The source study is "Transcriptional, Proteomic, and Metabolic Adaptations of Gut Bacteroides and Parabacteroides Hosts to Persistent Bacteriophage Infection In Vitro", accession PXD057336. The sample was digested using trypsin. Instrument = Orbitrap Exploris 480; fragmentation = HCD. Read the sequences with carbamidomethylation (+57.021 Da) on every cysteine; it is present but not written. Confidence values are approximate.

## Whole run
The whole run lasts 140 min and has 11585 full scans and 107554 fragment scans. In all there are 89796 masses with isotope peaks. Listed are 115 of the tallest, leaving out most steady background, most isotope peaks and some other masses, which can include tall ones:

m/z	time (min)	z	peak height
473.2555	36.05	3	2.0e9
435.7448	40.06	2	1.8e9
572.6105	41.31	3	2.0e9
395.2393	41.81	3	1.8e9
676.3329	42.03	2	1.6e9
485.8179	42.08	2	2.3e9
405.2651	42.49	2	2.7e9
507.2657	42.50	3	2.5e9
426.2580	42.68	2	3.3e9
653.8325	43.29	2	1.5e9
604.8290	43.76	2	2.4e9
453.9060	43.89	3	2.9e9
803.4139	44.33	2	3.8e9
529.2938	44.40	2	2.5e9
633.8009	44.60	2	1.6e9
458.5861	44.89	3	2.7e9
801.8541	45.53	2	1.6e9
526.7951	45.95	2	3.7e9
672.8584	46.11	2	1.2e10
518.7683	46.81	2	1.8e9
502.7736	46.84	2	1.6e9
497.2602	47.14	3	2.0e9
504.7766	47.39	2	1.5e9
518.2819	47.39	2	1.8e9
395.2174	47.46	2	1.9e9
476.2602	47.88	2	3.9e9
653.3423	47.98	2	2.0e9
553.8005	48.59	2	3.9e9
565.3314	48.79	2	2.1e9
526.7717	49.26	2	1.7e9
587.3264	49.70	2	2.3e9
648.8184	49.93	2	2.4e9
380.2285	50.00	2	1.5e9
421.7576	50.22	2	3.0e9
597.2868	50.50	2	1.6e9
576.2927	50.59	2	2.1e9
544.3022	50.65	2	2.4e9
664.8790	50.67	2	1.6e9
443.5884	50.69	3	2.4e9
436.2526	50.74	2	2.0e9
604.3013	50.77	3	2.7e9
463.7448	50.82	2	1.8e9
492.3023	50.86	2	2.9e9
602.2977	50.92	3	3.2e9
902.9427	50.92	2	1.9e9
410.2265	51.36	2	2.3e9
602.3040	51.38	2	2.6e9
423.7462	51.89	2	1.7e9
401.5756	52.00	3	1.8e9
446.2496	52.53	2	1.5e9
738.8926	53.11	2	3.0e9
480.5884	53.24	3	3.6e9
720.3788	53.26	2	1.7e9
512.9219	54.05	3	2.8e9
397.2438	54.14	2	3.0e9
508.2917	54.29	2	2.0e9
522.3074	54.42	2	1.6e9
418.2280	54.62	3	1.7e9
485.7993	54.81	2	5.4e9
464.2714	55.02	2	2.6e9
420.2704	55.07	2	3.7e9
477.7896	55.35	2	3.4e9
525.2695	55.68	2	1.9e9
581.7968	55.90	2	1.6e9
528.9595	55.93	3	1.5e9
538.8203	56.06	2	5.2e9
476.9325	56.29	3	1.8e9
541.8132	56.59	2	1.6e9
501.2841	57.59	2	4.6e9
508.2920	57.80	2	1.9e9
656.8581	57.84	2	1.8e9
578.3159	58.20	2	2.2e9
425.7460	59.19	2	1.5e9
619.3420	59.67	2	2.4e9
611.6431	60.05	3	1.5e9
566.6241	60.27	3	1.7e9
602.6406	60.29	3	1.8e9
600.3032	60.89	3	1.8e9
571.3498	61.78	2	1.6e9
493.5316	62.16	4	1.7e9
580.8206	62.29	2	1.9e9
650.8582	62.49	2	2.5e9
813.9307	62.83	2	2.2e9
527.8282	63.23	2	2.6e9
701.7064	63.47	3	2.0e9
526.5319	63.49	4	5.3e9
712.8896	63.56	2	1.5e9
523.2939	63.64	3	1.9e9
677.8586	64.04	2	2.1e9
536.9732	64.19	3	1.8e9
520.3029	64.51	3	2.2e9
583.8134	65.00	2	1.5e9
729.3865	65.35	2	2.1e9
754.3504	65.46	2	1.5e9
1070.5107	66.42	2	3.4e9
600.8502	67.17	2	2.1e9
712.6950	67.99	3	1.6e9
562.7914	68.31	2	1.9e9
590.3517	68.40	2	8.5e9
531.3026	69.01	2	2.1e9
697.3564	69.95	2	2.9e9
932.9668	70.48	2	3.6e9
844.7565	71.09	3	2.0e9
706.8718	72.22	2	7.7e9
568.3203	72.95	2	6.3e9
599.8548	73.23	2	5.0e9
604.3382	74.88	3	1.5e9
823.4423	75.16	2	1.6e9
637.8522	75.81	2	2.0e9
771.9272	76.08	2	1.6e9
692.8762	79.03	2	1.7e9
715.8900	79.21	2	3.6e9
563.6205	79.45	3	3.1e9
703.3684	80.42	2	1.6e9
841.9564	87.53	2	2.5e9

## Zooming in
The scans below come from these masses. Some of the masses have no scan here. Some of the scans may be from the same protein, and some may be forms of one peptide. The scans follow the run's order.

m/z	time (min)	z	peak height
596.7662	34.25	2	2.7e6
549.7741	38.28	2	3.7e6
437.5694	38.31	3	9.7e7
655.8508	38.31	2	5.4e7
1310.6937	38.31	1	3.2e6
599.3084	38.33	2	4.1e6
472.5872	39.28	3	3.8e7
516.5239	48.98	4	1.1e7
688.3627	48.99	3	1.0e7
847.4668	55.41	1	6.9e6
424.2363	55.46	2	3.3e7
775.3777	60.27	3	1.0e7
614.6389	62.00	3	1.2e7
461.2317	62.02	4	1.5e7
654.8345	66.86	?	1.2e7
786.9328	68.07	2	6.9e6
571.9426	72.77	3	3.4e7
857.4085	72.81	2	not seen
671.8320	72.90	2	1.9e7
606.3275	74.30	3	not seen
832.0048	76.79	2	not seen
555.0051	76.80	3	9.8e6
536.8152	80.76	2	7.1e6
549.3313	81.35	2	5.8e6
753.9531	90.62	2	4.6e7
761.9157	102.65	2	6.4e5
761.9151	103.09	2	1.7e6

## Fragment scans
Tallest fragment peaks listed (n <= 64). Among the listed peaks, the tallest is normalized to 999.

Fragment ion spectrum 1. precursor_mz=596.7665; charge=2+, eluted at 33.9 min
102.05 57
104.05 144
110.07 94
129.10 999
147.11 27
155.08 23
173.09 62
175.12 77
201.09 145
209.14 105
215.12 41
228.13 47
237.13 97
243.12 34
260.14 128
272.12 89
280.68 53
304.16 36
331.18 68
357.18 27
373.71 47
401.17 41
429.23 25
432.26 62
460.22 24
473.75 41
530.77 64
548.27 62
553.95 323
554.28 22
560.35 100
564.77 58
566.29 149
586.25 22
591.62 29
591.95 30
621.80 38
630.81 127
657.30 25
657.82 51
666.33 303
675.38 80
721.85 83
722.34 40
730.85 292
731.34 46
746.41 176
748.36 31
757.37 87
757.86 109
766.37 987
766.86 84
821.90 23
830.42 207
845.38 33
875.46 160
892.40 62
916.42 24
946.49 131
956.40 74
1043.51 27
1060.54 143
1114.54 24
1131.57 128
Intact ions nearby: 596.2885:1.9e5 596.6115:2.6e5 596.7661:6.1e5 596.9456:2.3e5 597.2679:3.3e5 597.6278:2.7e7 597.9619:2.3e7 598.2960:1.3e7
Shortlist:
- HVSM(ox)IACACK (prob. 90%)
From: 3-dehydroquinate dehydratase (aroQ, A0A3E4IQ17, Bacteroides intestinalis)
Ion assignments: {"104.05": "immonium M", "110.07": "immonium H", "129.10": "y1-H2O", "147.11": "y1", "209.14": "a2", "237.13": "b2", "564.77": "precursor-CH4SO++", "722.34": "y6", "892.40": "y8-CH4SO", "956.40": "y8"}

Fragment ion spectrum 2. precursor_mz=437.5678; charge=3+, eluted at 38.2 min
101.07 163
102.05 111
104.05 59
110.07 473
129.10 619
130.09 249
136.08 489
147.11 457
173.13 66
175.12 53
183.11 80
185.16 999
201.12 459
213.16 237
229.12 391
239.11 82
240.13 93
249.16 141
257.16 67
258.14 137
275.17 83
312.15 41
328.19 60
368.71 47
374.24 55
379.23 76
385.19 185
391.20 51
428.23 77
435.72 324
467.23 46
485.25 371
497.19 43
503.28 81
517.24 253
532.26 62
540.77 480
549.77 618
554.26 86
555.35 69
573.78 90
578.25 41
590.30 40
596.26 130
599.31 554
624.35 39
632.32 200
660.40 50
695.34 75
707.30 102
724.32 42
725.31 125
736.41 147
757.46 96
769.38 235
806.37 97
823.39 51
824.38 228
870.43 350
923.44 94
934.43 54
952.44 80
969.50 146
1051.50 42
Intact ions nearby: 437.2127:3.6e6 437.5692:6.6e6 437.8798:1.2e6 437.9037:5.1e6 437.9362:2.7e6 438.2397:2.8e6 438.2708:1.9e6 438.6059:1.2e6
Shortlist:
- IVEVTHEEVQK (prob. 99%)
From: Purine nucleoside phosphorylase (DWX27_23480, A0A3E4KRD3, Bacteroides intestinalis)
Ion assignments: {"101.07": "immonium Q", "102.05": "immonium E", "110.07": "immonium H", "129.10": "y1-H2O", "130.09": "y1-NH3", "147.11": "y1", "173.13": "int(VT-CO)", "183.11": "int(VT-H2O)", "185.16": "a2", "201.12": "int(VT)", "213.16": "b2", "229.12": "int(VE)", "239.11": "int(TH)", "257.16": "y2-H2O", "258.14": "y2-NH3", "275.17": "y2", "328.19": "int(VEV)", "374.24": "y3", "385.19": "y6++", "435.72": "y7++", "467.23": "int(EVTH)", "485.25": "y8++", "503.28": "y4", "540.77": "y9-H2O++", "549.77": "y9++", "590.30": "y10-H2O++", "599.31": "y10++", "632.32": "y5", "769.38": "y6", "870.43": "y7", "969.50": "y8"}

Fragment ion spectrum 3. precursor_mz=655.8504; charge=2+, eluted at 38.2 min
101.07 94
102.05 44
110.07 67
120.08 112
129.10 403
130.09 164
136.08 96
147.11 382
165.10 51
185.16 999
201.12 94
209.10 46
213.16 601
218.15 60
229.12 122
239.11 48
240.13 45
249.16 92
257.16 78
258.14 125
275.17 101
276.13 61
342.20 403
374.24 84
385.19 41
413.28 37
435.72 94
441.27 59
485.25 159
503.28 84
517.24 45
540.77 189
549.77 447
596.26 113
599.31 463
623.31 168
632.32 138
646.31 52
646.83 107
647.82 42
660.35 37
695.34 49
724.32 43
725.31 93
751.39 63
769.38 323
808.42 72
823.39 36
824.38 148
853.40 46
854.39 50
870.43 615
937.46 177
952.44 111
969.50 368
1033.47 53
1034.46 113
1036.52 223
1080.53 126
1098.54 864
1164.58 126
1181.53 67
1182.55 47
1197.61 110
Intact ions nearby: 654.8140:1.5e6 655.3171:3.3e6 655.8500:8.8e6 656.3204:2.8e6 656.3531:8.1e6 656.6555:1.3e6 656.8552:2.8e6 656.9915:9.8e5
Same neutral mass as scan 2, at another charge and at about the same time. Shared peaks include that scan's y6, y6++, y7, y7++, y8, y8++, y9++ and y10++.
Shortlist:
- IVEVTHEEVQK (prob. 99%)
From: Purine nucleoside phosphorylase (DWX27_23480, A0A3E4KRD3, Bacteroides intestinalis)
Ion assignments: {"101.07": "immonium Q", "102.05": "immonium E", "110.07": "immonium H", "129.10": "y1-H2O", "130.09": "y1-NH3", "147.11": "y1", "185.16": "a2", "201.12": "int(VT)", "213.16": "b2", "229.12": "int(VE)", "239.11": "int(TH)", "257.16": "y2-H2O", "258.14": "y2-NH3", "275.17": "y2", "342.20": "b3", "374.24": "y3", "385.19": "y6++", "413.28": "a4", "435.72": "y7++", "441.27": "b4", "485.25": "y8++", "503.28": "y4", "540.77": "y9-H2O++", "549.77": "y9++", "599.31": "y10++", "632.32": "y5", "769.38": "y6", "808.42": "b7", "853.40": "y7-NH3", "870.43": "y7", "937.46": "b8", "969.50": "y8", "1036.52": "b9", "1080.53": "y9-H2O", "1098.54": "y9", "1164.58": "b10", "1197.61": "y10"}

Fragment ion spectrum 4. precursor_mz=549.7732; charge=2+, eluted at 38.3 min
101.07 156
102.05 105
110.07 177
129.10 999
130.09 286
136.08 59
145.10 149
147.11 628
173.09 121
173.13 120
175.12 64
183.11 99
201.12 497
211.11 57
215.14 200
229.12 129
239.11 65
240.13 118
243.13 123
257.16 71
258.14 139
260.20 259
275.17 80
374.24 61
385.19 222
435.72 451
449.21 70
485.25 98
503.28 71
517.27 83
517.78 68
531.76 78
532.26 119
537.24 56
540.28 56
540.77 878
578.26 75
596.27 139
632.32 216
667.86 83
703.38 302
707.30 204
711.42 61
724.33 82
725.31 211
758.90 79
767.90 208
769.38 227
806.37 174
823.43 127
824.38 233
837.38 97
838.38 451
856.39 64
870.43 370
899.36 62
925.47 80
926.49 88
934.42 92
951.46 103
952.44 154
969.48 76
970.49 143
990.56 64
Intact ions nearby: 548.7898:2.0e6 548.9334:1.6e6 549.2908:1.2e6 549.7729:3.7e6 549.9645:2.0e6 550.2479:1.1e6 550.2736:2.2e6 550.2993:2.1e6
Against scan 2, the neutral mass is about 212.15 Da lighter. The two peak together, so the shorter may have broken off the longer in the ion source. Shared peaks include scan 2's y3, y4, y5, y6, y6++, y7, y7++ and y8++.
Shortlist:
- EVTHEEVQK (prob. 99%)
From: Purine nucleoside phosphorylase (DWX27_23480, A0A3E4KRD3, Bacteroides intestinalis)
Ion assignments: {"101.07": "immonium Q", "102.05": "a1", "110.07": "immonium H", "129.10": "y1-H2O", "130.09": "y1-NH3", "147.11": "y1", "201.12": "a2", "211.11": "b2-H2O", "229.12": "b2", "239.11": "int(TH)", "257.16": "y2-H2O", "258.14": "y2-NH3", "275.17": "y2", "374.24": "y3", "385.19": "y6++", "435.72": "y7++", "449.21": "b4-H2O", "485.25": "y8++", "503.28": "y4", "540.77": "precursor-H2O++", "578.26": "b5-H2O", "596.27": "b5", "632.32": "y5", "707.30": "b6-H2O", "725.31": "b6", "769.38": "y6", "806.37": "b7-H2O", "824.38": "b7", "870.43": "y7", "934.42": "b8-H2O", "952.44": "b8"}

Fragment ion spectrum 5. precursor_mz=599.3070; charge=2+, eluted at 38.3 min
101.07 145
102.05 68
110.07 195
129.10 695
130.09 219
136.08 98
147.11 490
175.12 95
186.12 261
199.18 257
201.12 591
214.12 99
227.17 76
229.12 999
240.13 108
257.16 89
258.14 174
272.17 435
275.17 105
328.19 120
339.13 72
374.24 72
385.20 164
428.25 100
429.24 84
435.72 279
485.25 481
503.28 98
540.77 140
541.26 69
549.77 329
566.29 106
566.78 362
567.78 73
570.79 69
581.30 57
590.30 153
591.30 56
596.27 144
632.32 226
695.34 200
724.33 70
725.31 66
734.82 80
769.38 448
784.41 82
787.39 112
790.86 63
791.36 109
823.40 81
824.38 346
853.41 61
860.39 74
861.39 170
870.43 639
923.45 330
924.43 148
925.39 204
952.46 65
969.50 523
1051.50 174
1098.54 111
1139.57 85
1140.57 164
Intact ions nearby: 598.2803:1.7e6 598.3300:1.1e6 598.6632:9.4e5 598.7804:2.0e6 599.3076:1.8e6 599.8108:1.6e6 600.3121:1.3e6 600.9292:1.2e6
Relative to scan 4, the neutral mass is about 99.07 Da heavier. Recurring here: that scan's y3, y4, y5, y6, y6++, y7, y7++ and y8++. Moved by the same mass: that scan's b2 to 328.19 (b3 here), b5 to 695.34 (b6 here), b6 to 824.38 (b7 here), b7 to 923.45 (b8 here), b8 to 1051.50 (b9 here).
Shortlist:
- VEVTHEEVQK (prob. 99%)
From: Purine nucleoside phosphorylase (DWX27_23480, A0A3E4KRD3, Bacteroides intestinalis)
Ion assignments: {"101.07": "immonium Q", "102.05": "immonium E", "110.07": "immonium H", "129.10": "y1-H2O", "130.09": "y1-NH3", "147.11": "y1", "201.12": "a2", "229.12": "b2", "257.16": "y2-H2O", "258.14": "y2-NH3", "275.17": "y2", "328.19": "b3", "374.24": "y3", "385.20": "y6++", "435.72": "y7++", "485.25": "y8++", "503.28": "y4", "540.77": "y9-H2O++", "541.26": "y9-NH3++", "549.77": "y9++", "566.29": "b5", "590.30": "precursor-H2O++", "632.32": "y5", "695.34": "b6", "769.38": "y6", "824.38": "b7", "853.41": "y7-NH3", "870.43": "y7", "923.45": "b8", "969.50": "y8", "1051.50": "b9", "1098.54": "y9"}

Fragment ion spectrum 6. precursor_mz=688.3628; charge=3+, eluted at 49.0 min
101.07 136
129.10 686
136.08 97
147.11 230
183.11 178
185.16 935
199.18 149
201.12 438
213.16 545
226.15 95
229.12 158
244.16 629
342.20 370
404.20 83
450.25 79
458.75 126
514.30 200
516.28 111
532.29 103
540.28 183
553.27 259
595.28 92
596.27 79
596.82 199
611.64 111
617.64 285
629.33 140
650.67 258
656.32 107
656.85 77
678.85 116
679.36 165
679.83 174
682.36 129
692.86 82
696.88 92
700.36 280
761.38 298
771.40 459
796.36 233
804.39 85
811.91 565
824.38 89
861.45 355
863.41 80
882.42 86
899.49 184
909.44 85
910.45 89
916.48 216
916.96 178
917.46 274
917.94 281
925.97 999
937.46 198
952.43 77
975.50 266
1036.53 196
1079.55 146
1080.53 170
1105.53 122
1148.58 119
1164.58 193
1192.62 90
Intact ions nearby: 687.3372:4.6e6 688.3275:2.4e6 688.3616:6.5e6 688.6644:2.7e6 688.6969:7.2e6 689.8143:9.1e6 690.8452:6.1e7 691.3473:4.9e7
Relative to scan 3, this peptide measures about 752.38 Da heavier. The peaks in common include scan 3's b2, b3, b8, b9, b10 and y1. Shifted by that mass, divided by the ion's charge: scan 3's y6++ to 761.38 (y14++ here), y7++ to 811.91 (y15++ here), y8++ to 861.45 (y16++ here), y9++ to 925.97 (y17++ here), y10++ to 975.50 (y18++ here).
Shortlist:
- IVEVTHEEVQKAADAAQPK (prob. 99%)
From: Purine nucleoside phosphorylase (DWX27_23480, A0A3E4KRD3, Bacteroides intestinalis)
Ion assignments: {"101.07": "immonium Q", "129.10": "y1-H2O", "147.11": "y1", "183.11": "int(VT-H2O)", "185.16": "a2", "201.12": "int(VT)", "213.16": "b2", "226.15": "y2-H2O", "229.12": "int(VE)", "244.16": "y2", "342.20": "b3", "450.25": "y9++", "514.30": "y5", "617.64": "y17+++", "629.33": "y6", "650.67": "y18+++", "682.36": "b12++", "692.86": "y13++", "700.36": "y7", "761.38": "y14++", "771.40": "y8", "811.91": "y15++", "861.45": "y16++", "899.49": "y9", "910.45": "b17++", "916.96": "y17-H2O++", "917.46": "y17-H2O++ isotope", "925.97": "y17++", "937.46": "b8", "975.50": "y18++", "1036.53": "b9", "1164.58": "b10"}

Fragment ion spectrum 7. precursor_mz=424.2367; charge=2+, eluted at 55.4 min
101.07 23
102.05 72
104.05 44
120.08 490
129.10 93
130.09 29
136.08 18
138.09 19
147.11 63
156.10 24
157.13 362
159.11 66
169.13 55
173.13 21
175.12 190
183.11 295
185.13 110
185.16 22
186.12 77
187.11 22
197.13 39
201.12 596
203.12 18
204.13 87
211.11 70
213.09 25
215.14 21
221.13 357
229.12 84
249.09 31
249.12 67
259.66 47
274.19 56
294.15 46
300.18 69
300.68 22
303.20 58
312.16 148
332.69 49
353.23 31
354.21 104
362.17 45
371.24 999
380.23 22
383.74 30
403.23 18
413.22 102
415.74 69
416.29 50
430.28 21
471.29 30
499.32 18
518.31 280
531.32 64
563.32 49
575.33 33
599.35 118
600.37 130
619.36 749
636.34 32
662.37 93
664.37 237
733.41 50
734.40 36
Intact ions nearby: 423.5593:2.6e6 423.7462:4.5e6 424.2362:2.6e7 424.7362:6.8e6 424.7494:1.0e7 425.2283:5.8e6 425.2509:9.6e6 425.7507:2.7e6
Shortlist:
- EVTFPVR (prob. 99%)
From: Purine nucleoside phosphorylase (DWX27_23480, A0A3E4KRD3, Bacteroides intestinalis)
Ion assignments: {"102.05": "a1", "120.08": "immonium F", "169.13": "int(PV-CO)", "175.12": "y1", "197.13": "int(PV)", "201.12": "a2", "211.11": "b2-H2O", "221.13": "int(TF-CO)", "229.12": "b2", "249.12": "int(TF)", "259.66": "y4++", "274.19": "y2", "312.16": "b3-H2O", "353.23": "y3-H2O", "354.21": "y3-NH3", "371.24": "y3", "518.31": "y4", "619.36": "y5"}
Apparently also in the isolation window: ALTM(ox)LVGK/2 at m/z 424.75, with y1 147.11, b2 185.13, y2 204.13, y3 303.20, y4 416.29, y5 563.32, y6 664.37

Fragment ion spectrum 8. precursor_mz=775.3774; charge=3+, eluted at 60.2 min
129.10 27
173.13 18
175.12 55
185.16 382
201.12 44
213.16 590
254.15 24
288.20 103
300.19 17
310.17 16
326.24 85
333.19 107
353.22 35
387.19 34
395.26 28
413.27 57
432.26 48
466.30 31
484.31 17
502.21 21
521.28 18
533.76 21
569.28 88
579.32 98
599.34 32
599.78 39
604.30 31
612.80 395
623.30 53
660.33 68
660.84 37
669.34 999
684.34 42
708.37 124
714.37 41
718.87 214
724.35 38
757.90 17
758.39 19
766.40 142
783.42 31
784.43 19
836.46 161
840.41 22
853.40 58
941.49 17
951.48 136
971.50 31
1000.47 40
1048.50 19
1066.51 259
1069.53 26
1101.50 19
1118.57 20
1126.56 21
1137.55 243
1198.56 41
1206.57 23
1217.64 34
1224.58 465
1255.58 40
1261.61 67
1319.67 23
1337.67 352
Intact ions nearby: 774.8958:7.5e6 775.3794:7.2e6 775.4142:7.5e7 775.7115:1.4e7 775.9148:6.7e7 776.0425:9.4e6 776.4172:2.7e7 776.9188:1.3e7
Shortlist:
- VQHGVYVGTQGPTFETPSEYK (prob. 90%)
From: Purine nucleoside phosphorylase (DWX27_23480, A0A3E4KRD3, Bacteroides intestinalis)
Ion assignments: {"129.10": "y1-H2O", "310.17": "y2", "521.28": "b5", "599.78": "y10++", "623.30": "y5", "684.34": "b6", "724.35": "y6", "783.42": "b7", "853.40": "y7", "941.49": "b9", "1000.47": "y8", "1069.53": "b10", "1101.50": "y9", "1126.56": "b11", "1198.56": "y10", "1206.57": "b12-NH3", "1255.58": "y11"}
Apparently also in the isolation window: LVLSADDKEFVGTR/2 at m/z 775.41, with y1 175.12, b2 213.16, b3 326.24, y3 333.19, b4 413.27, y4 432.26, y5 579.32, b6 599.34, y6 708.37, b7 714.37, y7 836.46, y8 951.48, b9 971.50, y9 1066.51, b10 1118.57, y10 1137.55, b11 1217.64, y11 1224.58, y12 1337.67

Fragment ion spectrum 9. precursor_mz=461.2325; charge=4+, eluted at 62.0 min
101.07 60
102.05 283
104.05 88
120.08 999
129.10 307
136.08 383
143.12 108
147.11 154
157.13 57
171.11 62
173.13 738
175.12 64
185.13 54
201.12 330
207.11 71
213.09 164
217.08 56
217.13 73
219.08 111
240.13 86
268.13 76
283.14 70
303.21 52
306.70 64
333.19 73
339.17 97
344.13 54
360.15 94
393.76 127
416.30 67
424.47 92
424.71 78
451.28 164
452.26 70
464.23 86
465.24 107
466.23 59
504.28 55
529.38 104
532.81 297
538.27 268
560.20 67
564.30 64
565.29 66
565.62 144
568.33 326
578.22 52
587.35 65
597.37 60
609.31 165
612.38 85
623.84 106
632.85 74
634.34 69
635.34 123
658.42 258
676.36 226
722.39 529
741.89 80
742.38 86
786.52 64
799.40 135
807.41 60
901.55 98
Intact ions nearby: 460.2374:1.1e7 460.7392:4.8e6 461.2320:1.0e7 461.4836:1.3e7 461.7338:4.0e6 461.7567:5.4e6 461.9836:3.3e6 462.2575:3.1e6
Shortlist:
- FPDMSEAYDKELIRK (prob. 99%)
From: Purine nucleoside phosphorylase (DWX27_23480, A0A3E4KRD3, Bacteroides intestinalis)
Ion assignments: {"102.05": "immonium E", "104.05": "immonium M", "120.08": "immonium F", "129.10": "y1-H2O", "136.08": "immonium Y", "147.11": "y1", "213.09": "int(PD)", "217.08": "int(SE)", "217.13": "a2", "219.08": "int(MS)", "303.21": "y2", "344.13": "int(PDM)", "360.15": "b3", "393.76": "y6++", "416.30": "y3", "424.47": "y14++++", "424.71": "y14++++ isotope", "451.28": "y7++", "529.38": "y4", "532.81": "y8++", "560.20": "int(PDMSE)", "565.62": "y14+++", "568.33": "y9++", "623.84": "y10-H2O++", "632.85": "y10++", "658.42": "y5", "676.36": "y11++", "741.89": "y12++", "742.38": "y12++ isotope", "786.52": "y6", "799.40": "y13++", "901.55": "y7"}

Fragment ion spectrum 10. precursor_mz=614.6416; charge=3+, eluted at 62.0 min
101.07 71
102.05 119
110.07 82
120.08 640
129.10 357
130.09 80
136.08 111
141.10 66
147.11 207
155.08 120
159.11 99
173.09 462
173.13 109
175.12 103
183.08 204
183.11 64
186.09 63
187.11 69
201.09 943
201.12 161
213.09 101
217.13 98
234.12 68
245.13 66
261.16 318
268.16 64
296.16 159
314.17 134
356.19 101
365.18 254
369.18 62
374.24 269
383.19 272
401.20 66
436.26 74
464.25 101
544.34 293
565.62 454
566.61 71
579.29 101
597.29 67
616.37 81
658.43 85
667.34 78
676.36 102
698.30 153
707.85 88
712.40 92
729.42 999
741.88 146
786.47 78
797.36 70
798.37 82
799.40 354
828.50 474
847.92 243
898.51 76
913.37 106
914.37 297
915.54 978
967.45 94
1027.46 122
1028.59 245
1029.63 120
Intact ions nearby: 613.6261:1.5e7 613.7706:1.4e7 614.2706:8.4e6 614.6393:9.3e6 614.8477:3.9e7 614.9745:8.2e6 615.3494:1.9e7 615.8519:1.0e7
The same neutral mass as scan 9, at another charge and at about the same time. Recurring here: scan 9's y1, y5, y11++, y12++, y13++ and y14+++.
Shortlist:
- FPDMSEAYDKELIRK (prob. 90%)
From: Purine nucleoside phosphorylase (DWX27_23480, A0A3E4KRD3, Bacteroides intestinalis)
Ion assignments: {"102.05": "immonium E", "120.08": "immonium F", "129.10": "y1-H2O", "130.09": "y1-NH3", "136.08": "immonium Y", "147.11": "y1", "217.13": "a2", "245.13": "b2", "565.62": "y14+++", "658.43": "y5", "676.36": "y11++", "741.88": "y12++", "799.40": "y13++", "847.92": "y14++"}
Apparently also in the isolation window: EALSVNAGIINK/2 at m/z 614.85, with b2 201.09, y2 261.16, b3 314.17, y3 374.24, b4 401.20, y5 544.34, y7 729.42, y8 828.50

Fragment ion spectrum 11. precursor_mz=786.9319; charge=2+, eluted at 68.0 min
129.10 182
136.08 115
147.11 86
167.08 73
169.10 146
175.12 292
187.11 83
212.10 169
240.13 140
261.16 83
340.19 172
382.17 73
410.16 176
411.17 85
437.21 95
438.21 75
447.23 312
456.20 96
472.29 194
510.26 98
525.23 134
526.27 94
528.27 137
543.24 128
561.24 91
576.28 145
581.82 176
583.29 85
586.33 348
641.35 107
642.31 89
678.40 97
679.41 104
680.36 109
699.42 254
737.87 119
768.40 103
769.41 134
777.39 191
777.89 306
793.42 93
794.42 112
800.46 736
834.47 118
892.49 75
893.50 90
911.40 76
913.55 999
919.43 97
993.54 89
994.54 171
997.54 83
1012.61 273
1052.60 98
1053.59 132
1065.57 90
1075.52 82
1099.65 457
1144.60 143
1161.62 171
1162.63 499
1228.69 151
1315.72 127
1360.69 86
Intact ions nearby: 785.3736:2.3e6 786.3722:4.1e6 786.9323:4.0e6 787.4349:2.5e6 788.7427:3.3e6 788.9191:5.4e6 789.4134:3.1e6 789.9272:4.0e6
Shortlist:
- VSASESVITINPTVR (prob. 99%)
From: O-Glycosyl hydrolase family 30 (BILFYP9_03990, A0A6N2WZV6, Bacteroides intestinalis)
Ion assignments: {"169.10": "b2-H2O", "175.12": "y1", "187.11": "b2", "212.10": "int(NP)", "240.13": "b3-H2O", "456.20": "b5-H2O", "472.29": "y4", "543.24": "b6-H2O", "586.33": "y5", "642.31": "b7-H2O", "699.42": "y6", "800.46": "y7", "913.55": "y8", "1012.61": "y9", "1099.65": "y10", "1228.69": "y11", "1315.72": "y12"}

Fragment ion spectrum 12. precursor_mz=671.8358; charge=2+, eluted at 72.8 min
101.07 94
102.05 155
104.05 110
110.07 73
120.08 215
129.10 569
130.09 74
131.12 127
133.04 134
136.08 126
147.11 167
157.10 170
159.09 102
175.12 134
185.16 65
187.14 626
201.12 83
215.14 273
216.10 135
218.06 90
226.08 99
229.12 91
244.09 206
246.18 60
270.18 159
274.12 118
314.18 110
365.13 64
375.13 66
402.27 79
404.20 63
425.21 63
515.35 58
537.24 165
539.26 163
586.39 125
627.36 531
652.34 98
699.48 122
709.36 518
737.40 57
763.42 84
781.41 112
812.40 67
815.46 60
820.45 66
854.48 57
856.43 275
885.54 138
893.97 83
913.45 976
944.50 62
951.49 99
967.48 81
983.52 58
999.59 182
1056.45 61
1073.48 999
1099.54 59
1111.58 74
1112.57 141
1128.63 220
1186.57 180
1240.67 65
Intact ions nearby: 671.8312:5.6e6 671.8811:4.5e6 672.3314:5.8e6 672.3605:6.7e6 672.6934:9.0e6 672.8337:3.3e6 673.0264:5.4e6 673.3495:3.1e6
Shortlist:
- GVICGFGLNSYR (prob. 90%)
From: 3-dehydroquinate dehydratase (aroQ, A0A3E4IQ17, Bacteroides intestinalis)
Ion assignments: {"120.08": "immonium F", "129.10": "a2", "133.04": "immonium C(cam)", "136.08": "immonium Y", "157.10": "b2", "175.12": "y1", "218.06": "int(CG)", "270.18": "b3", "274.12": "int(IC)", "365.13": "int(CGF)", "425.21": "y3", "537.24": "y9++", "539.26": "y4", "652.34": "y5", "709.36": "y6", "856.43": "y7", "913.45": "y8", "1056.45": "y9-NH3", "1073.48": "y9", "1186.57": "y10"}
Apparently also in the isolation window: TLENGEIALGVVK/2 at m/z 671.88, with y1 147.11, b2 215.14, y2 246.18, y4 402.27, y5 515.35, y6 586.39, y9 885.54, y11 1128.63

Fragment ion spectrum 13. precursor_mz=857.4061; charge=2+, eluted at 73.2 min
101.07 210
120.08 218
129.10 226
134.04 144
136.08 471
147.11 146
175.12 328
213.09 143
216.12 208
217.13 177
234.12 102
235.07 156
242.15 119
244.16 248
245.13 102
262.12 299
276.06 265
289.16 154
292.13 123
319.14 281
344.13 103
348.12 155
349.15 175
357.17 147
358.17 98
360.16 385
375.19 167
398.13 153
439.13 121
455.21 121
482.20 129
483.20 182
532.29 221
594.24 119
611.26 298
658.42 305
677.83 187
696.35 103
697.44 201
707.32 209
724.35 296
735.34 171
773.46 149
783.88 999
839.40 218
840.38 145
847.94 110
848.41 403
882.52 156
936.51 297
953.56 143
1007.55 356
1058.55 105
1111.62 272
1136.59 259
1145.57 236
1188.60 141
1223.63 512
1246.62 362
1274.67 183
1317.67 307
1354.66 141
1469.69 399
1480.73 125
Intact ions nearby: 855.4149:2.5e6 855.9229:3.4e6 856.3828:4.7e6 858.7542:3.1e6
Relative to scan 9, the neutral mass is about 128.10 Da lighter. The peaks in common include scan 9's b3. Moved by the same mass, divided by the ion's charge: scan 9's y6 to 658.42 (y5 here), y7 to 773.46 (y6 here), y12++ to 677.83 (y11++ here), y13++ to 735.34 (y12++ here).
Shortlist:
- FPDMSEAYDKELIR (prob. 99%)
From: Purine nucleoside phosphorylase (DWX27_23480, A0A3E4KRD3, Bacteroides intestinalis)
Ion assignments: {"120.08": "immonium F", "136.08": "immonium Y", "175.12": "y1", "213.09": "int(PD)", "217.13": "a2", "245.13": "b2", "344.13": "int(PDM)", "360.16": "b3", "658.42": "y5", "677.83": "y11++", "735.34": "y12++", "773.46": "y6", "783.88": "y13++", "848.41": "precursor-H2O++", "936.51": "y7", "1007.55": "y8", "1136.59": "y9", "1223.63": "y10", "1354.66": "y11", "1469.69": "y12"}

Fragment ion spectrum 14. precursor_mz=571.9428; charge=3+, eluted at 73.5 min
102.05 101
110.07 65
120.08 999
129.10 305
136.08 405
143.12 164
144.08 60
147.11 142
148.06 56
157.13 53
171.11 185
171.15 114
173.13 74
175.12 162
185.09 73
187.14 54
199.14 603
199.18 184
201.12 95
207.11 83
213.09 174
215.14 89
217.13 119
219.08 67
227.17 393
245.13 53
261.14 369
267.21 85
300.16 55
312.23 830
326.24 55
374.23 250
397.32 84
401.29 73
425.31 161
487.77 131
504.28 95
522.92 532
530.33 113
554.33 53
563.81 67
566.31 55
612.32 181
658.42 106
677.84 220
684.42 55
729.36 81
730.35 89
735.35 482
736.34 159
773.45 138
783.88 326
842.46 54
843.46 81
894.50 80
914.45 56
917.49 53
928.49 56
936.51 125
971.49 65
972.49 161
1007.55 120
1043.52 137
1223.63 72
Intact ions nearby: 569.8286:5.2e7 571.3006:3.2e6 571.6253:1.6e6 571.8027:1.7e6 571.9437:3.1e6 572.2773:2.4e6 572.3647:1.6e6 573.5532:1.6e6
The same neutral mass as scan 13, at another charge and at about the same time. Recurring here: that scan's y5, y6, y7, y8, y10, y11++, y12++ and y13++.
Shortlist:
- FPDMSEAYDKELIR (prob. 99%)
From: Purine nucleoside phosphorylase (DWX27_23480, A0A3E4KRD3, Bacteroides intestinalis)
Ion assignments: {"102.05": "immonium E", "120.08": "immonium F", "136.08": "immonium Y", "175.12": "y1", "217.13": "a2", "245.13": "b2", "401.29": "y3", "504.28": "y8++", "522.92": "y13+++", "530.33": "y4", "612.32": "y10++", "658.42": "y5", "677.84": "y11++", "735.35": "y12++", "773.45": "y6", "783.88": "y13++", "936.51": "y7", "1007.55": "y8", "1223.63": "y10"}

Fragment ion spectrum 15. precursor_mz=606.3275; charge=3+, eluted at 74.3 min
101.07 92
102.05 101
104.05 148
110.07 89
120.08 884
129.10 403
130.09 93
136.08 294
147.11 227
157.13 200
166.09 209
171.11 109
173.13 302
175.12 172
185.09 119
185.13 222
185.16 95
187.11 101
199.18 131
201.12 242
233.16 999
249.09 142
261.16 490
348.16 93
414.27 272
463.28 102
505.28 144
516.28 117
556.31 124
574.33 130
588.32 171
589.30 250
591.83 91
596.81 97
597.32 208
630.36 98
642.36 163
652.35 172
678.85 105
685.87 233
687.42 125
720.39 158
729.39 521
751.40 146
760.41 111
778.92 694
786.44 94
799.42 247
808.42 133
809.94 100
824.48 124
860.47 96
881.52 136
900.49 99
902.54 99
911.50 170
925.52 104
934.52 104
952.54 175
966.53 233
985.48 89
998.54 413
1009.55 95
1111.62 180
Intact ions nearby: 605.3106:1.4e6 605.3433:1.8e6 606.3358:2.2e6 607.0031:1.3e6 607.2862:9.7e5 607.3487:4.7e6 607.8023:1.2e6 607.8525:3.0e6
Shortlist:
- TVLDGRDSLVLMPTGGGK with an M+1 precursor (prob. 55%)
- other (prob. 45%)
From: DNA helicase RecQ (recQ_2, A0A6N2VDM6, Bacteroides intestinalis), if the peptide is right
Ion assignments: {"104.05": "immonium M", "129.10": "y1-H2O", "130.09": "y1-NH3", "147.11": "y1", "173.13": "a2", "187.11": "y2-NH3", "201.12": "b2", "261.16": "y3", "516.28": "y6", "642.36": "b6", "760.41": "y8", "799.42": "y16-H2O++", "808.42": "y16++"}

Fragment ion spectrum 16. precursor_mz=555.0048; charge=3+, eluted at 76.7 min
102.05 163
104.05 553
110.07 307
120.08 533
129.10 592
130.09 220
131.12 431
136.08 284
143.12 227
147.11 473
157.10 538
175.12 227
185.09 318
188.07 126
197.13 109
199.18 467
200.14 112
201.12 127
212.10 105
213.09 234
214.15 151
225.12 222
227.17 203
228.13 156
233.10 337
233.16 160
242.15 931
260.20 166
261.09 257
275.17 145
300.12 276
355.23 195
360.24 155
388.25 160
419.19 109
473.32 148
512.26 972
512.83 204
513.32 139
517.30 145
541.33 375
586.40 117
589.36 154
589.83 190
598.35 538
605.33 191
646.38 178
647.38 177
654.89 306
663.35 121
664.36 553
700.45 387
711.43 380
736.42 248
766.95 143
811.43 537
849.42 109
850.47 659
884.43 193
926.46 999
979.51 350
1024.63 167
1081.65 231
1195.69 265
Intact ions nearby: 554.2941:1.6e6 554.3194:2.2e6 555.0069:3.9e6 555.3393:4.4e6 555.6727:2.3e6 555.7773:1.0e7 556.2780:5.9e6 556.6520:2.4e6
Shortlist:
- IQIINGPNINLLGKR (prob. 90%)
- IQIINGPNLNLLGKR (prob. 10%)
The sequence fits with Ile and with Leu.
From: 3-dehydroquinate dehydratase (aroQ, A0A3E4IQ17, Bacteroides intestinalis)
Ion assignments (top candidate): {"175.12": "y1", "214.15": "a2", "225.12": "b2-NH3", "242.15": "b2", "355.23": "b3", "360.24": "y3", "473.32": "y4", "541.33": "y10++", "586.40": "y5", "589.83": "y11-NH3++", "598.35": "y11++", "646.38": "y12-NH3++", "654.89": "y12++", "700.45": "y6", "711.43": "y13++", "766.95": "y14-NH3++", "1024.63": "y9", "1081.65": "y10", "1195.69": "y11"}
Apparently also in the isolation window: SPDFFELGAK/2 at m/z 555.78, with y1 147.11, b2 185.09, y3 275.17, b3 300.12, y4 388.25, y5 517.30, y6 664.36, y7 811.43, y8 926.46

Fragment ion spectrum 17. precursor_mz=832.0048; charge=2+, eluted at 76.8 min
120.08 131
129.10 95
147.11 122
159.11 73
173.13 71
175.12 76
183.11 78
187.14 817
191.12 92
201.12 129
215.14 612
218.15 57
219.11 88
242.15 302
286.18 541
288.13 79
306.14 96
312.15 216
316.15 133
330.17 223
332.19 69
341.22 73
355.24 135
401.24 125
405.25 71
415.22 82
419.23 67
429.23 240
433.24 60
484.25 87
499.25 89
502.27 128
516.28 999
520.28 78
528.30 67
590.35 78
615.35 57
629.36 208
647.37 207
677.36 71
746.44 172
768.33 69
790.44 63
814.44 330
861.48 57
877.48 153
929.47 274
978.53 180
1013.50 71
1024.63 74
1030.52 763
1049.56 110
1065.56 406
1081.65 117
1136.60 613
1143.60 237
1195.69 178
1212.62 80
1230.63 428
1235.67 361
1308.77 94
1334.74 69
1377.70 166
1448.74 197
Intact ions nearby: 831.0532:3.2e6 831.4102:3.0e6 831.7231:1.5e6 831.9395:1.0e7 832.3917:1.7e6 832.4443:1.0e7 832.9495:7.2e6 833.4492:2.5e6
The same neutral mass as scan 16, at another charge and at about the same time. Recurring here: that scan's b2, b3, y1, y9, y10 and y11.
Shortlist:
- IQIINGPNINLLGKR (prob. 80%)
- IQIINGPNLNLLGKR (prob. 10%)
The sequence fits with Ile and with Leu.
From: 3-dehydroquinate dehydratase (aroQ, A0A3E4IQ17, Bacteroides intestinalis)
Ion assignments (top candidate): {"175.12": "y1", "242.15": "b2", "355.24": "b3", "1024.63": "y9", "1081.65": "y10", "1195.69": "y11", "1308.77": "y12"}
Apparently also in the isolation window: TIAFSITDGQLPSNAK/2 at m/z 831.94, with y1 147.11, b2 215.14, y2 218.15, b3 286.18, y3 332.19, y4 419.23, b4 433.24, y5 516.28, b5 520.28, y6 629.36, y8 814.44, y9 929.47, y10 1030.52, y11 1143.60, y12 1230.63, y13 1377.70, y14 1448.74

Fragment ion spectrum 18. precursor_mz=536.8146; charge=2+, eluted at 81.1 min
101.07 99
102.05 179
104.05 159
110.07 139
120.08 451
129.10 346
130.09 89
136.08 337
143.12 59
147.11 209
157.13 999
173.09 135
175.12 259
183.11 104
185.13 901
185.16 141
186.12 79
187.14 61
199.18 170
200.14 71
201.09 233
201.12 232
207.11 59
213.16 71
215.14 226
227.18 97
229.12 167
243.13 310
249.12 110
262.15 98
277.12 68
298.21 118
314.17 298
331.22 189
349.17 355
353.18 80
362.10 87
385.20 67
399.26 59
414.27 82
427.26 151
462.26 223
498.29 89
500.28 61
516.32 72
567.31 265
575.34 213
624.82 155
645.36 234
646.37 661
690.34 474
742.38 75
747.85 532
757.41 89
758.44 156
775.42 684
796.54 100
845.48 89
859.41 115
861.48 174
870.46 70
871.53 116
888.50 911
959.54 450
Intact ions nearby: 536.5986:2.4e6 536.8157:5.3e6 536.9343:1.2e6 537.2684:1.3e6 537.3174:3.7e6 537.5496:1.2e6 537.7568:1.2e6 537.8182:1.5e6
Shortlist:
- LALEALISDK (prob. 99%)
From: 3-dehydroquinate dehydratase (aroQ, A0A3E4IQ17, Bacteroides intestinalis)
Ion assignments: {"102.05": "immonium E", "129.10": "y1-H2O", "130.09": "y1-NH3", "147.11": "y1", "157.13": "a2", "173.09": "int(EA-CO)", "183.11": "int(IS-H2O)", "185.13": "b2", "199.18": "int(LI-CO)", "201.09": "int(EA)", "201.12": "int(IS)", "215.14": "int(LE-CO)", "227.18": "int(LI)", "243.13": "int(LE)", "298.21": "b3", "314.17": "int(ALE)", "349.17": "y3", "399.26": "a4", "427.26": "b4", "462.26": "y4", "498.29": "b5", "575.34": "y5", "646.37": "y6", "757.41": "y7-H2O", "775.42": "y7", "888.50": "y8", "959.54": "y9"}

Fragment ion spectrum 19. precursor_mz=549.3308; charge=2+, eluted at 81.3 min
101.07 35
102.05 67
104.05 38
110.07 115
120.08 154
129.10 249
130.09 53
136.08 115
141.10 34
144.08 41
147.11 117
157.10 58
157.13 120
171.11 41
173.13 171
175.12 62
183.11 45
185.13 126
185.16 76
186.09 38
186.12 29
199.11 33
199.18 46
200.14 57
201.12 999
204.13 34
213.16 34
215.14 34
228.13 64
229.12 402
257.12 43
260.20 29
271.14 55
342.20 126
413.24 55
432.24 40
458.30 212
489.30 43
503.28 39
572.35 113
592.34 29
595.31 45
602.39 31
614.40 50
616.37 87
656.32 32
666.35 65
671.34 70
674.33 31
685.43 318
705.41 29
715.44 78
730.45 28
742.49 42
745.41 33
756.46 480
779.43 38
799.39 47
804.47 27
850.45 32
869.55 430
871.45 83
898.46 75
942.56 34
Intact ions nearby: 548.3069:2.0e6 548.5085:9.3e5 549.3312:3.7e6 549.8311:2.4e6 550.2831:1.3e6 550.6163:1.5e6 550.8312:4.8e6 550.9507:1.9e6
Shortlist:
- DILALNPTIK (prob. 90%)
- DILAINPTIK (prob. 10%)
The sequence fits with Ile and with Leu.
From: O-Glycosyl hydrolase family 30 (BILFYP9_03990, A0A6N2WZV6, Bacteroides intestinalis)
Ion assignments (top candidate): {"129.10": "y1-H2O", "130.09": "y1-NH3", "147.11": "y1", "157.13": "int(LA-CO)", "171.11": "int(PT-CO)", "185.13": "int(LA)", "199.11": "int(PT)", "200.14": "int(LN-CO)", "201.12": "a2", "215.14": "int(TI)", "228.13": "int(LN)", "229.12": "b2", "260.20": "y2", "342.20": "b3", "413.24": "b4", "458.30": "y4", "685.43": "y6", "756.46": "y7", "869.55": "y8"}
Apparently also in the isolation window: IVNEPTAAALAYGLDK/3 at m/z 549.30, with b2 213.16, y4 432.24, y5 595.31, y6 666.35, y7 779.43

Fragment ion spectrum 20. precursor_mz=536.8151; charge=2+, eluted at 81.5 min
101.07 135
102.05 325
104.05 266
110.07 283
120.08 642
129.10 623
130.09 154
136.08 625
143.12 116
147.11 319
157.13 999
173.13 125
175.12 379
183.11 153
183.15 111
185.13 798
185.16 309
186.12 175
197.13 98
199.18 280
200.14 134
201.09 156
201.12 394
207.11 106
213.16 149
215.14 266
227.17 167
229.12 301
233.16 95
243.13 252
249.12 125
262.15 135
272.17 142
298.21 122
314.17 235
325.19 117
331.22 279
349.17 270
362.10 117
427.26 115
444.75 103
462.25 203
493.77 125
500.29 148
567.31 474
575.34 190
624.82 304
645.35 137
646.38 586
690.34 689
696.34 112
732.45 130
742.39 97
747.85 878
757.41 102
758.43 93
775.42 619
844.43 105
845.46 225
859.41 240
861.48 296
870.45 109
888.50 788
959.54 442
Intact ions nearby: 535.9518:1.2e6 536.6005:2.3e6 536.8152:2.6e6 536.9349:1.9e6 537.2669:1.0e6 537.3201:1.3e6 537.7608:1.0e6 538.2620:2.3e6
Same precursor as scan 18 and at about the same time. Recurring here: scan 18's y1, y3, y4, y5, y6, y7, y8 and y9.
Shortlist:
- LALEALISDK (prob. 99%)
From: 3-dehydroquinate dehydratase (aroQ, A0A3E4IQ17, Bacteroides intestinalis)
Ion assignments: {"102.05": "immonium E", "129.10": "y1-H2O", "130.09": "y1-NH3", "147.11": "y1", "157.13": "a2", "185.13": "b2", "298.21": "b3", "314.17": "int(ALE)", "349.17": "y3", "427.26": "b4", "444.75": "y8++", "462.25": "y4", "575.34": "y5", "646.38": "y6", "757.41": "y7-H2O", "775.42": "y7", "888.50": "y8", "959.54": "y9"}

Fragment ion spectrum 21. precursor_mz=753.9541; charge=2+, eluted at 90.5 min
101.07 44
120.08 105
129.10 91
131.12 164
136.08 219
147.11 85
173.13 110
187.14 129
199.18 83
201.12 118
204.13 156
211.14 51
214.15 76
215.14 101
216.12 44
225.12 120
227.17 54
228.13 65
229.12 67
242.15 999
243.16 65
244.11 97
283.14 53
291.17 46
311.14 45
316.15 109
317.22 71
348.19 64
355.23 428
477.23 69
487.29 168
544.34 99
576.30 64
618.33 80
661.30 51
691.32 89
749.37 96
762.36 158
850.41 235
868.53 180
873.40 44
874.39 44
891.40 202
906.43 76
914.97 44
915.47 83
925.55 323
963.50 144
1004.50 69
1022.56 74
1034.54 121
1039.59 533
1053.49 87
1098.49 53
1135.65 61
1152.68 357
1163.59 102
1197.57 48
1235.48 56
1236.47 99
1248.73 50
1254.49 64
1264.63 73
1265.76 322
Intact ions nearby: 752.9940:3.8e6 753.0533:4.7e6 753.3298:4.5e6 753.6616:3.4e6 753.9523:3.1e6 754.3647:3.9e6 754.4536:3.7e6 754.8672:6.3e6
Compared with scan 16, the neutral mass is about 156.10 Da lighter. Recurring here: scan 16's b2 and b3. Moved by the same mass: scan 16's y3 to 204.13 (y2 here), y4 to 317.22 (y3 here), y6 to 544.34 (y5 here), y9 to 868.53 (y8 here), y10 to 925.55 (y9 here).
Shortlist:
- IQIINGPNINLLGK (prob. 90%)
- IQIINGPNLNLLGK (prob. 10%)
The sequence fits with Ile and with Leu.
From: 3-dehydroquinate dehydratase (aroQ, A0A3E4IQ17, Bacteroides intestinalis)
Ion assignments (top candidate): {"101.07": "immonium Q", "129.10": "y1-H2O", "147.11": "y1", "199.18": "int(II-CO)", "204.13": "y2", "214.15": "a2", "225.12": "b2-NH3", "227.17": "int(II)", "228.13": "int(IN)", "242.15": "b2", "317.22": "y3", "355.23": "b3", "544.34": "y5", "868.53": "y8", "925.55": "y9", "1022.56": "y10-NH3", "1039.59": "y10", "1135.65": "y11-NH3", "1152.68": "y11", "1248.73": "y12-NH3", "1265.76": "y12"}
Apparently also in the isolation window: GWTEALTMMPVGSK/2 at m/z 754.36, with b2 244.11, y3 291.17, y5 487.29, y7 749.37, y8 850.41, y9 963.50, y10 1034.54, y12 1264.63

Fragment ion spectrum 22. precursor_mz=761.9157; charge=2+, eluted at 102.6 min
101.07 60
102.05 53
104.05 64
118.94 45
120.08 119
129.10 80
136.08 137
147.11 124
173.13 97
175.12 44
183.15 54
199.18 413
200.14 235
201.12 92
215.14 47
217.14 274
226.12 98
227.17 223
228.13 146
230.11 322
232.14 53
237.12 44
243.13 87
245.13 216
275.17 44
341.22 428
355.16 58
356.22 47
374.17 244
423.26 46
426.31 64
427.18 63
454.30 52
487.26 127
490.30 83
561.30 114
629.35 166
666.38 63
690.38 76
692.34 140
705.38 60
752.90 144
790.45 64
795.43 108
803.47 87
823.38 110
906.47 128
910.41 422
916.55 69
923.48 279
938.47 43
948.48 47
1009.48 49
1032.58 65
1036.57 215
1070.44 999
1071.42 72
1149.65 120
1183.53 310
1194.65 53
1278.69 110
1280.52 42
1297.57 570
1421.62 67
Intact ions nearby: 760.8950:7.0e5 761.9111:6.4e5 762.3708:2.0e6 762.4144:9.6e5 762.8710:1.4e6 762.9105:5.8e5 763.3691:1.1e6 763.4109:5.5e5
Shortlist:
- MLELIQETAAYLK (prob. 99%)
From: Purine nucleoside phosphorylase (DWX27_23480, A0A3E4KRD3, Bacteroides intestinalis)
Ion assignments: {"101.07": "immonium Q", "102.05": "immonium E", "104.05": "immonium M", "129.10": "y1-H2O", "136.08": "immonium Y", "147.11": "y1", "217.14": "a2", "245.13": "b2", "356.22": "int(LEL)", "374.17": "b3", "423.26": "y3", "487.26": "b4", "666.38": "y6", "752.90": "precursor-H2O++", "795.43": "y7", "923.48": "y8", "1036.57": "y9", "1149.65": "y10", "1278.69": "y11"}
Apparently also in the isolation window: IINICSMMSELGR/2 at m/z 762.37, with y1 175.12, b2 227.17, y2 232.14, b3 341.22, b4 454.30, y5 561.30, y6 692.34, y7 823.38, y8 910.41, y9 1070.44, y10 1183.53, y11 1297.57

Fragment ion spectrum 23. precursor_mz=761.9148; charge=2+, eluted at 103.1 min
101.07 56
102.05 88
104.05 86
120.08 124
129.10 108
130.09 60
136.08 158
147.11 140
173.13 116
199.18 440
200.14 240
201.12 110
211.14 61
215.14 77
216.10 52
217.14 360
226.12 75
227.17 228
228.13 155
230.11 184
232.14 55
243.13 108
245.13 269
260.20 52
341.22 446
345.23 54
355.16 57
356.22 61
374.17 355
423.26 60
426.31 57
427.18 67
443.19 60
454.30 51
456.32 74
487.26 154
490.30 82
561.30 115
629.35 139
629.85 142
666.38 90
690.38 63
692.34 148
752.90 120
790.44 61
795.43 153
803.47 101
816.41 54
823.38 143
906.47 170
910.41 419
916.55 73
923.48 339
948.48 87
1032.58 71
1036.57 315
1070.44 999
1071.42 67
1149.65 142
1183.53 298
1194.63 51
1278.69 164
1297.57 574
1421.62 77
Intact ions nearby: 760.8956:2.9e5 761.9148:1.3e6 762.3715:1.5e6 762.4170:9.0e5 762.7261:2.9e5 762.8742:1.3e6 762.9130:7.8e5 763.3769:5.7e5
The same precursor as scan 22 and at about the same time. The peaks in common include that scan's y1, y3, y6, y7, y8, y9, y10 and y11.
Shortlist:
- MLELIQETAAYLK (prob. 99%)
From: Purine nucleoside phosphorylase (DWX27_23480, A0A3E4KRD3, Bacteroides intestinalis)
Ion assignments: {"101.07": "immonium Q", "102.05": "immonium E", "104.05": "immonium M", "129.10": "y1-H2O", "130.09": "y1-NH3", "136.08": "immonium Y", "147.11": "y1", "217.14": "a2", "245.13": "b2", "260.20": "y2", "356.22": "int(LEL)", "374.17": "b3", "423.26": "y3", "487.26": "b4", "666.38": "y6", "752.90": "precursor-H2O++", "795.43": "y7", "923.48": "y8", "1036.57": "y9", "1149.65": "y10", "1278.69": "y11"}
Apparently also in the isolation window: IINICSMMSELGR/2 at m/z 762.37, with b2 227.17, y2 232.14, b3 341.22, y3 345.23, b4 454.30, y5 561.30, y6 692.34, y7 823.38, y8 910.41, y9 1070.44, y10 1183.53, y11 1297.57

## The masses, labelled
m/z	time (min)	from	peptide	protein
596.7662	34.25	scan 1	HVSM(ox)IACACK	aroQ
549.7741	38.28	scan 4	EVTHEEVQK	Purine nucleoside phosphorylase (A0A3E4KRD3)
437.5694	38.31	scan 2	IVEVTHEEVQK	Purine nucleoside phosphorylase (A0A3E4KRD3)
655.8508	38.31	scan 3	IVEVTHEEVQK	Purine nucleoside phosphorylase (A0A3E4KRD3)
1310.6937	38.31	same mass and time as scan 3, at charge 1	IVEVTHEEVQK	Purine nucleoside phosphorylase (A0A3E4KRD3)
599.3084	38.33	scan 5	VEVTHEEVQK	Purine nucleoside phosphorylase (A0A3E4KRD3)
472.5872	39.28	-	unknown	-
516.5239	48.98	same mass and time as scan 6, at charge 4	IVEVTHEEVQKAADAAQPK	Purine nucleoside phosphorylase (A0A3E4KRD3)
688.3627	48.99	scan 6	IVEVTHEEVQKAADAAQPK	Purine nucleoside phosphorylase (A0A3E4KRD3)
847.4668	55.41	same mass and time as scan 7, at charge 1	EVTFPVR	Purine nucleoside phosphorylase (A0A3E4KRD3)
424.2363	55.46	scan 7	EVTFPVR	Purine nucleoside phosphorylase (A0A3E4KRD3)
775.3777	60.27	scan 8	VQHGVYVGTQGPTFETPSEYK	Purine nucleoside phosphorylase (A0A3E4KRD3)
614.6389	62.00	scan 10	FPDMSEAYDKELIRK	Purine nucleoside phosphorylase (A0A3E4KRD3)
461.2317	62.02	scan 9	FPDMSEAYDKELIRK	Purine nucleoside phosphorylase (A0A3E4KRD3)
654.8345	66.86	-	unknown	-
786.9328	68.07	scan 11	VSASESVITINPTVR	O-Glycosyl hydrolase family 30 (A0A6N2WZV6)
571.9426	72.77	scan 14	FPDMSEAYDKELIR	Purine nucleoside phosphorylase (A0A3E4KRD3)
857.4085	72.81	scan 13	FPDMSEAYDKELIR	Purine nucleoside phosphorylase (A0A3E4KRD3)
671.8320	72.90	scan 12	GVICGFGLNSYR	aroQ
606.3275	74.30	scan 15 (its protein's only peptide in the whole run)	TVLDGRDSLVLMPTGGGK with an M+1 precursor (uncertain)	DNA helicase RecQ (A0A6N2VDM6), if the peptide is right (rests on one peptide)
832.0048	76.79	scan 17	IQIINGPNINLLGKR (I or L uncertain)	aroQ
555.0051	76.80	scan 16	IQIINGPNINLLGKR	aroQ
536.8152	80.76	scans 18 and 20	LALEALISDK	aroQ
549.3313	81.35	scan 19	DILALNPTIK	O-Glycosyl hydrolase family 30 (A0A6N2WZV6)
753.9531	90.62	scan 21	IQIINGPNINLLGK	aroQ
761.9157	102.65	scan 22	MLELIQETAAYLK	Purine nucleoside phosphorylase (A0A3E4KRD3)
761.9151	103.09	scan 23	MLELIQETAAYLK	Purine nucleoside phosphorylase (A0A3E4KRD3)

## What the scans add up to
- Scans 1, 12, 16, 17, 18, 20 and 21: 5 peptides of 3-dehydroquinate dehydratase (aroQ, A0A3E4IQ17, Bacteroides intestinalis). These scans cover residues 3-17 and 109-140 of its 140 residues.
- Scans 2, 3, 4, 5, 6, 7, 8, 9, 10, 13, 14, 22 and 23: 9 peptides of Purine nucleoside phosphorylase (DWX27_23480, A0A3E4KRD3, Bacteroides intestinalis). These scans cover residues 1-13, 90-96, 150-164, 176-196 and 239-257 of its 269 residues.
- Scans 11 and 19: 2 peptides of O-Glycosyl hydrolase family 30 (BILFYP9_03990, A0A6N2WZV6, Bacteroides intestinalis). These scans cover residues 60-74 and 161-170 of its 491 residues.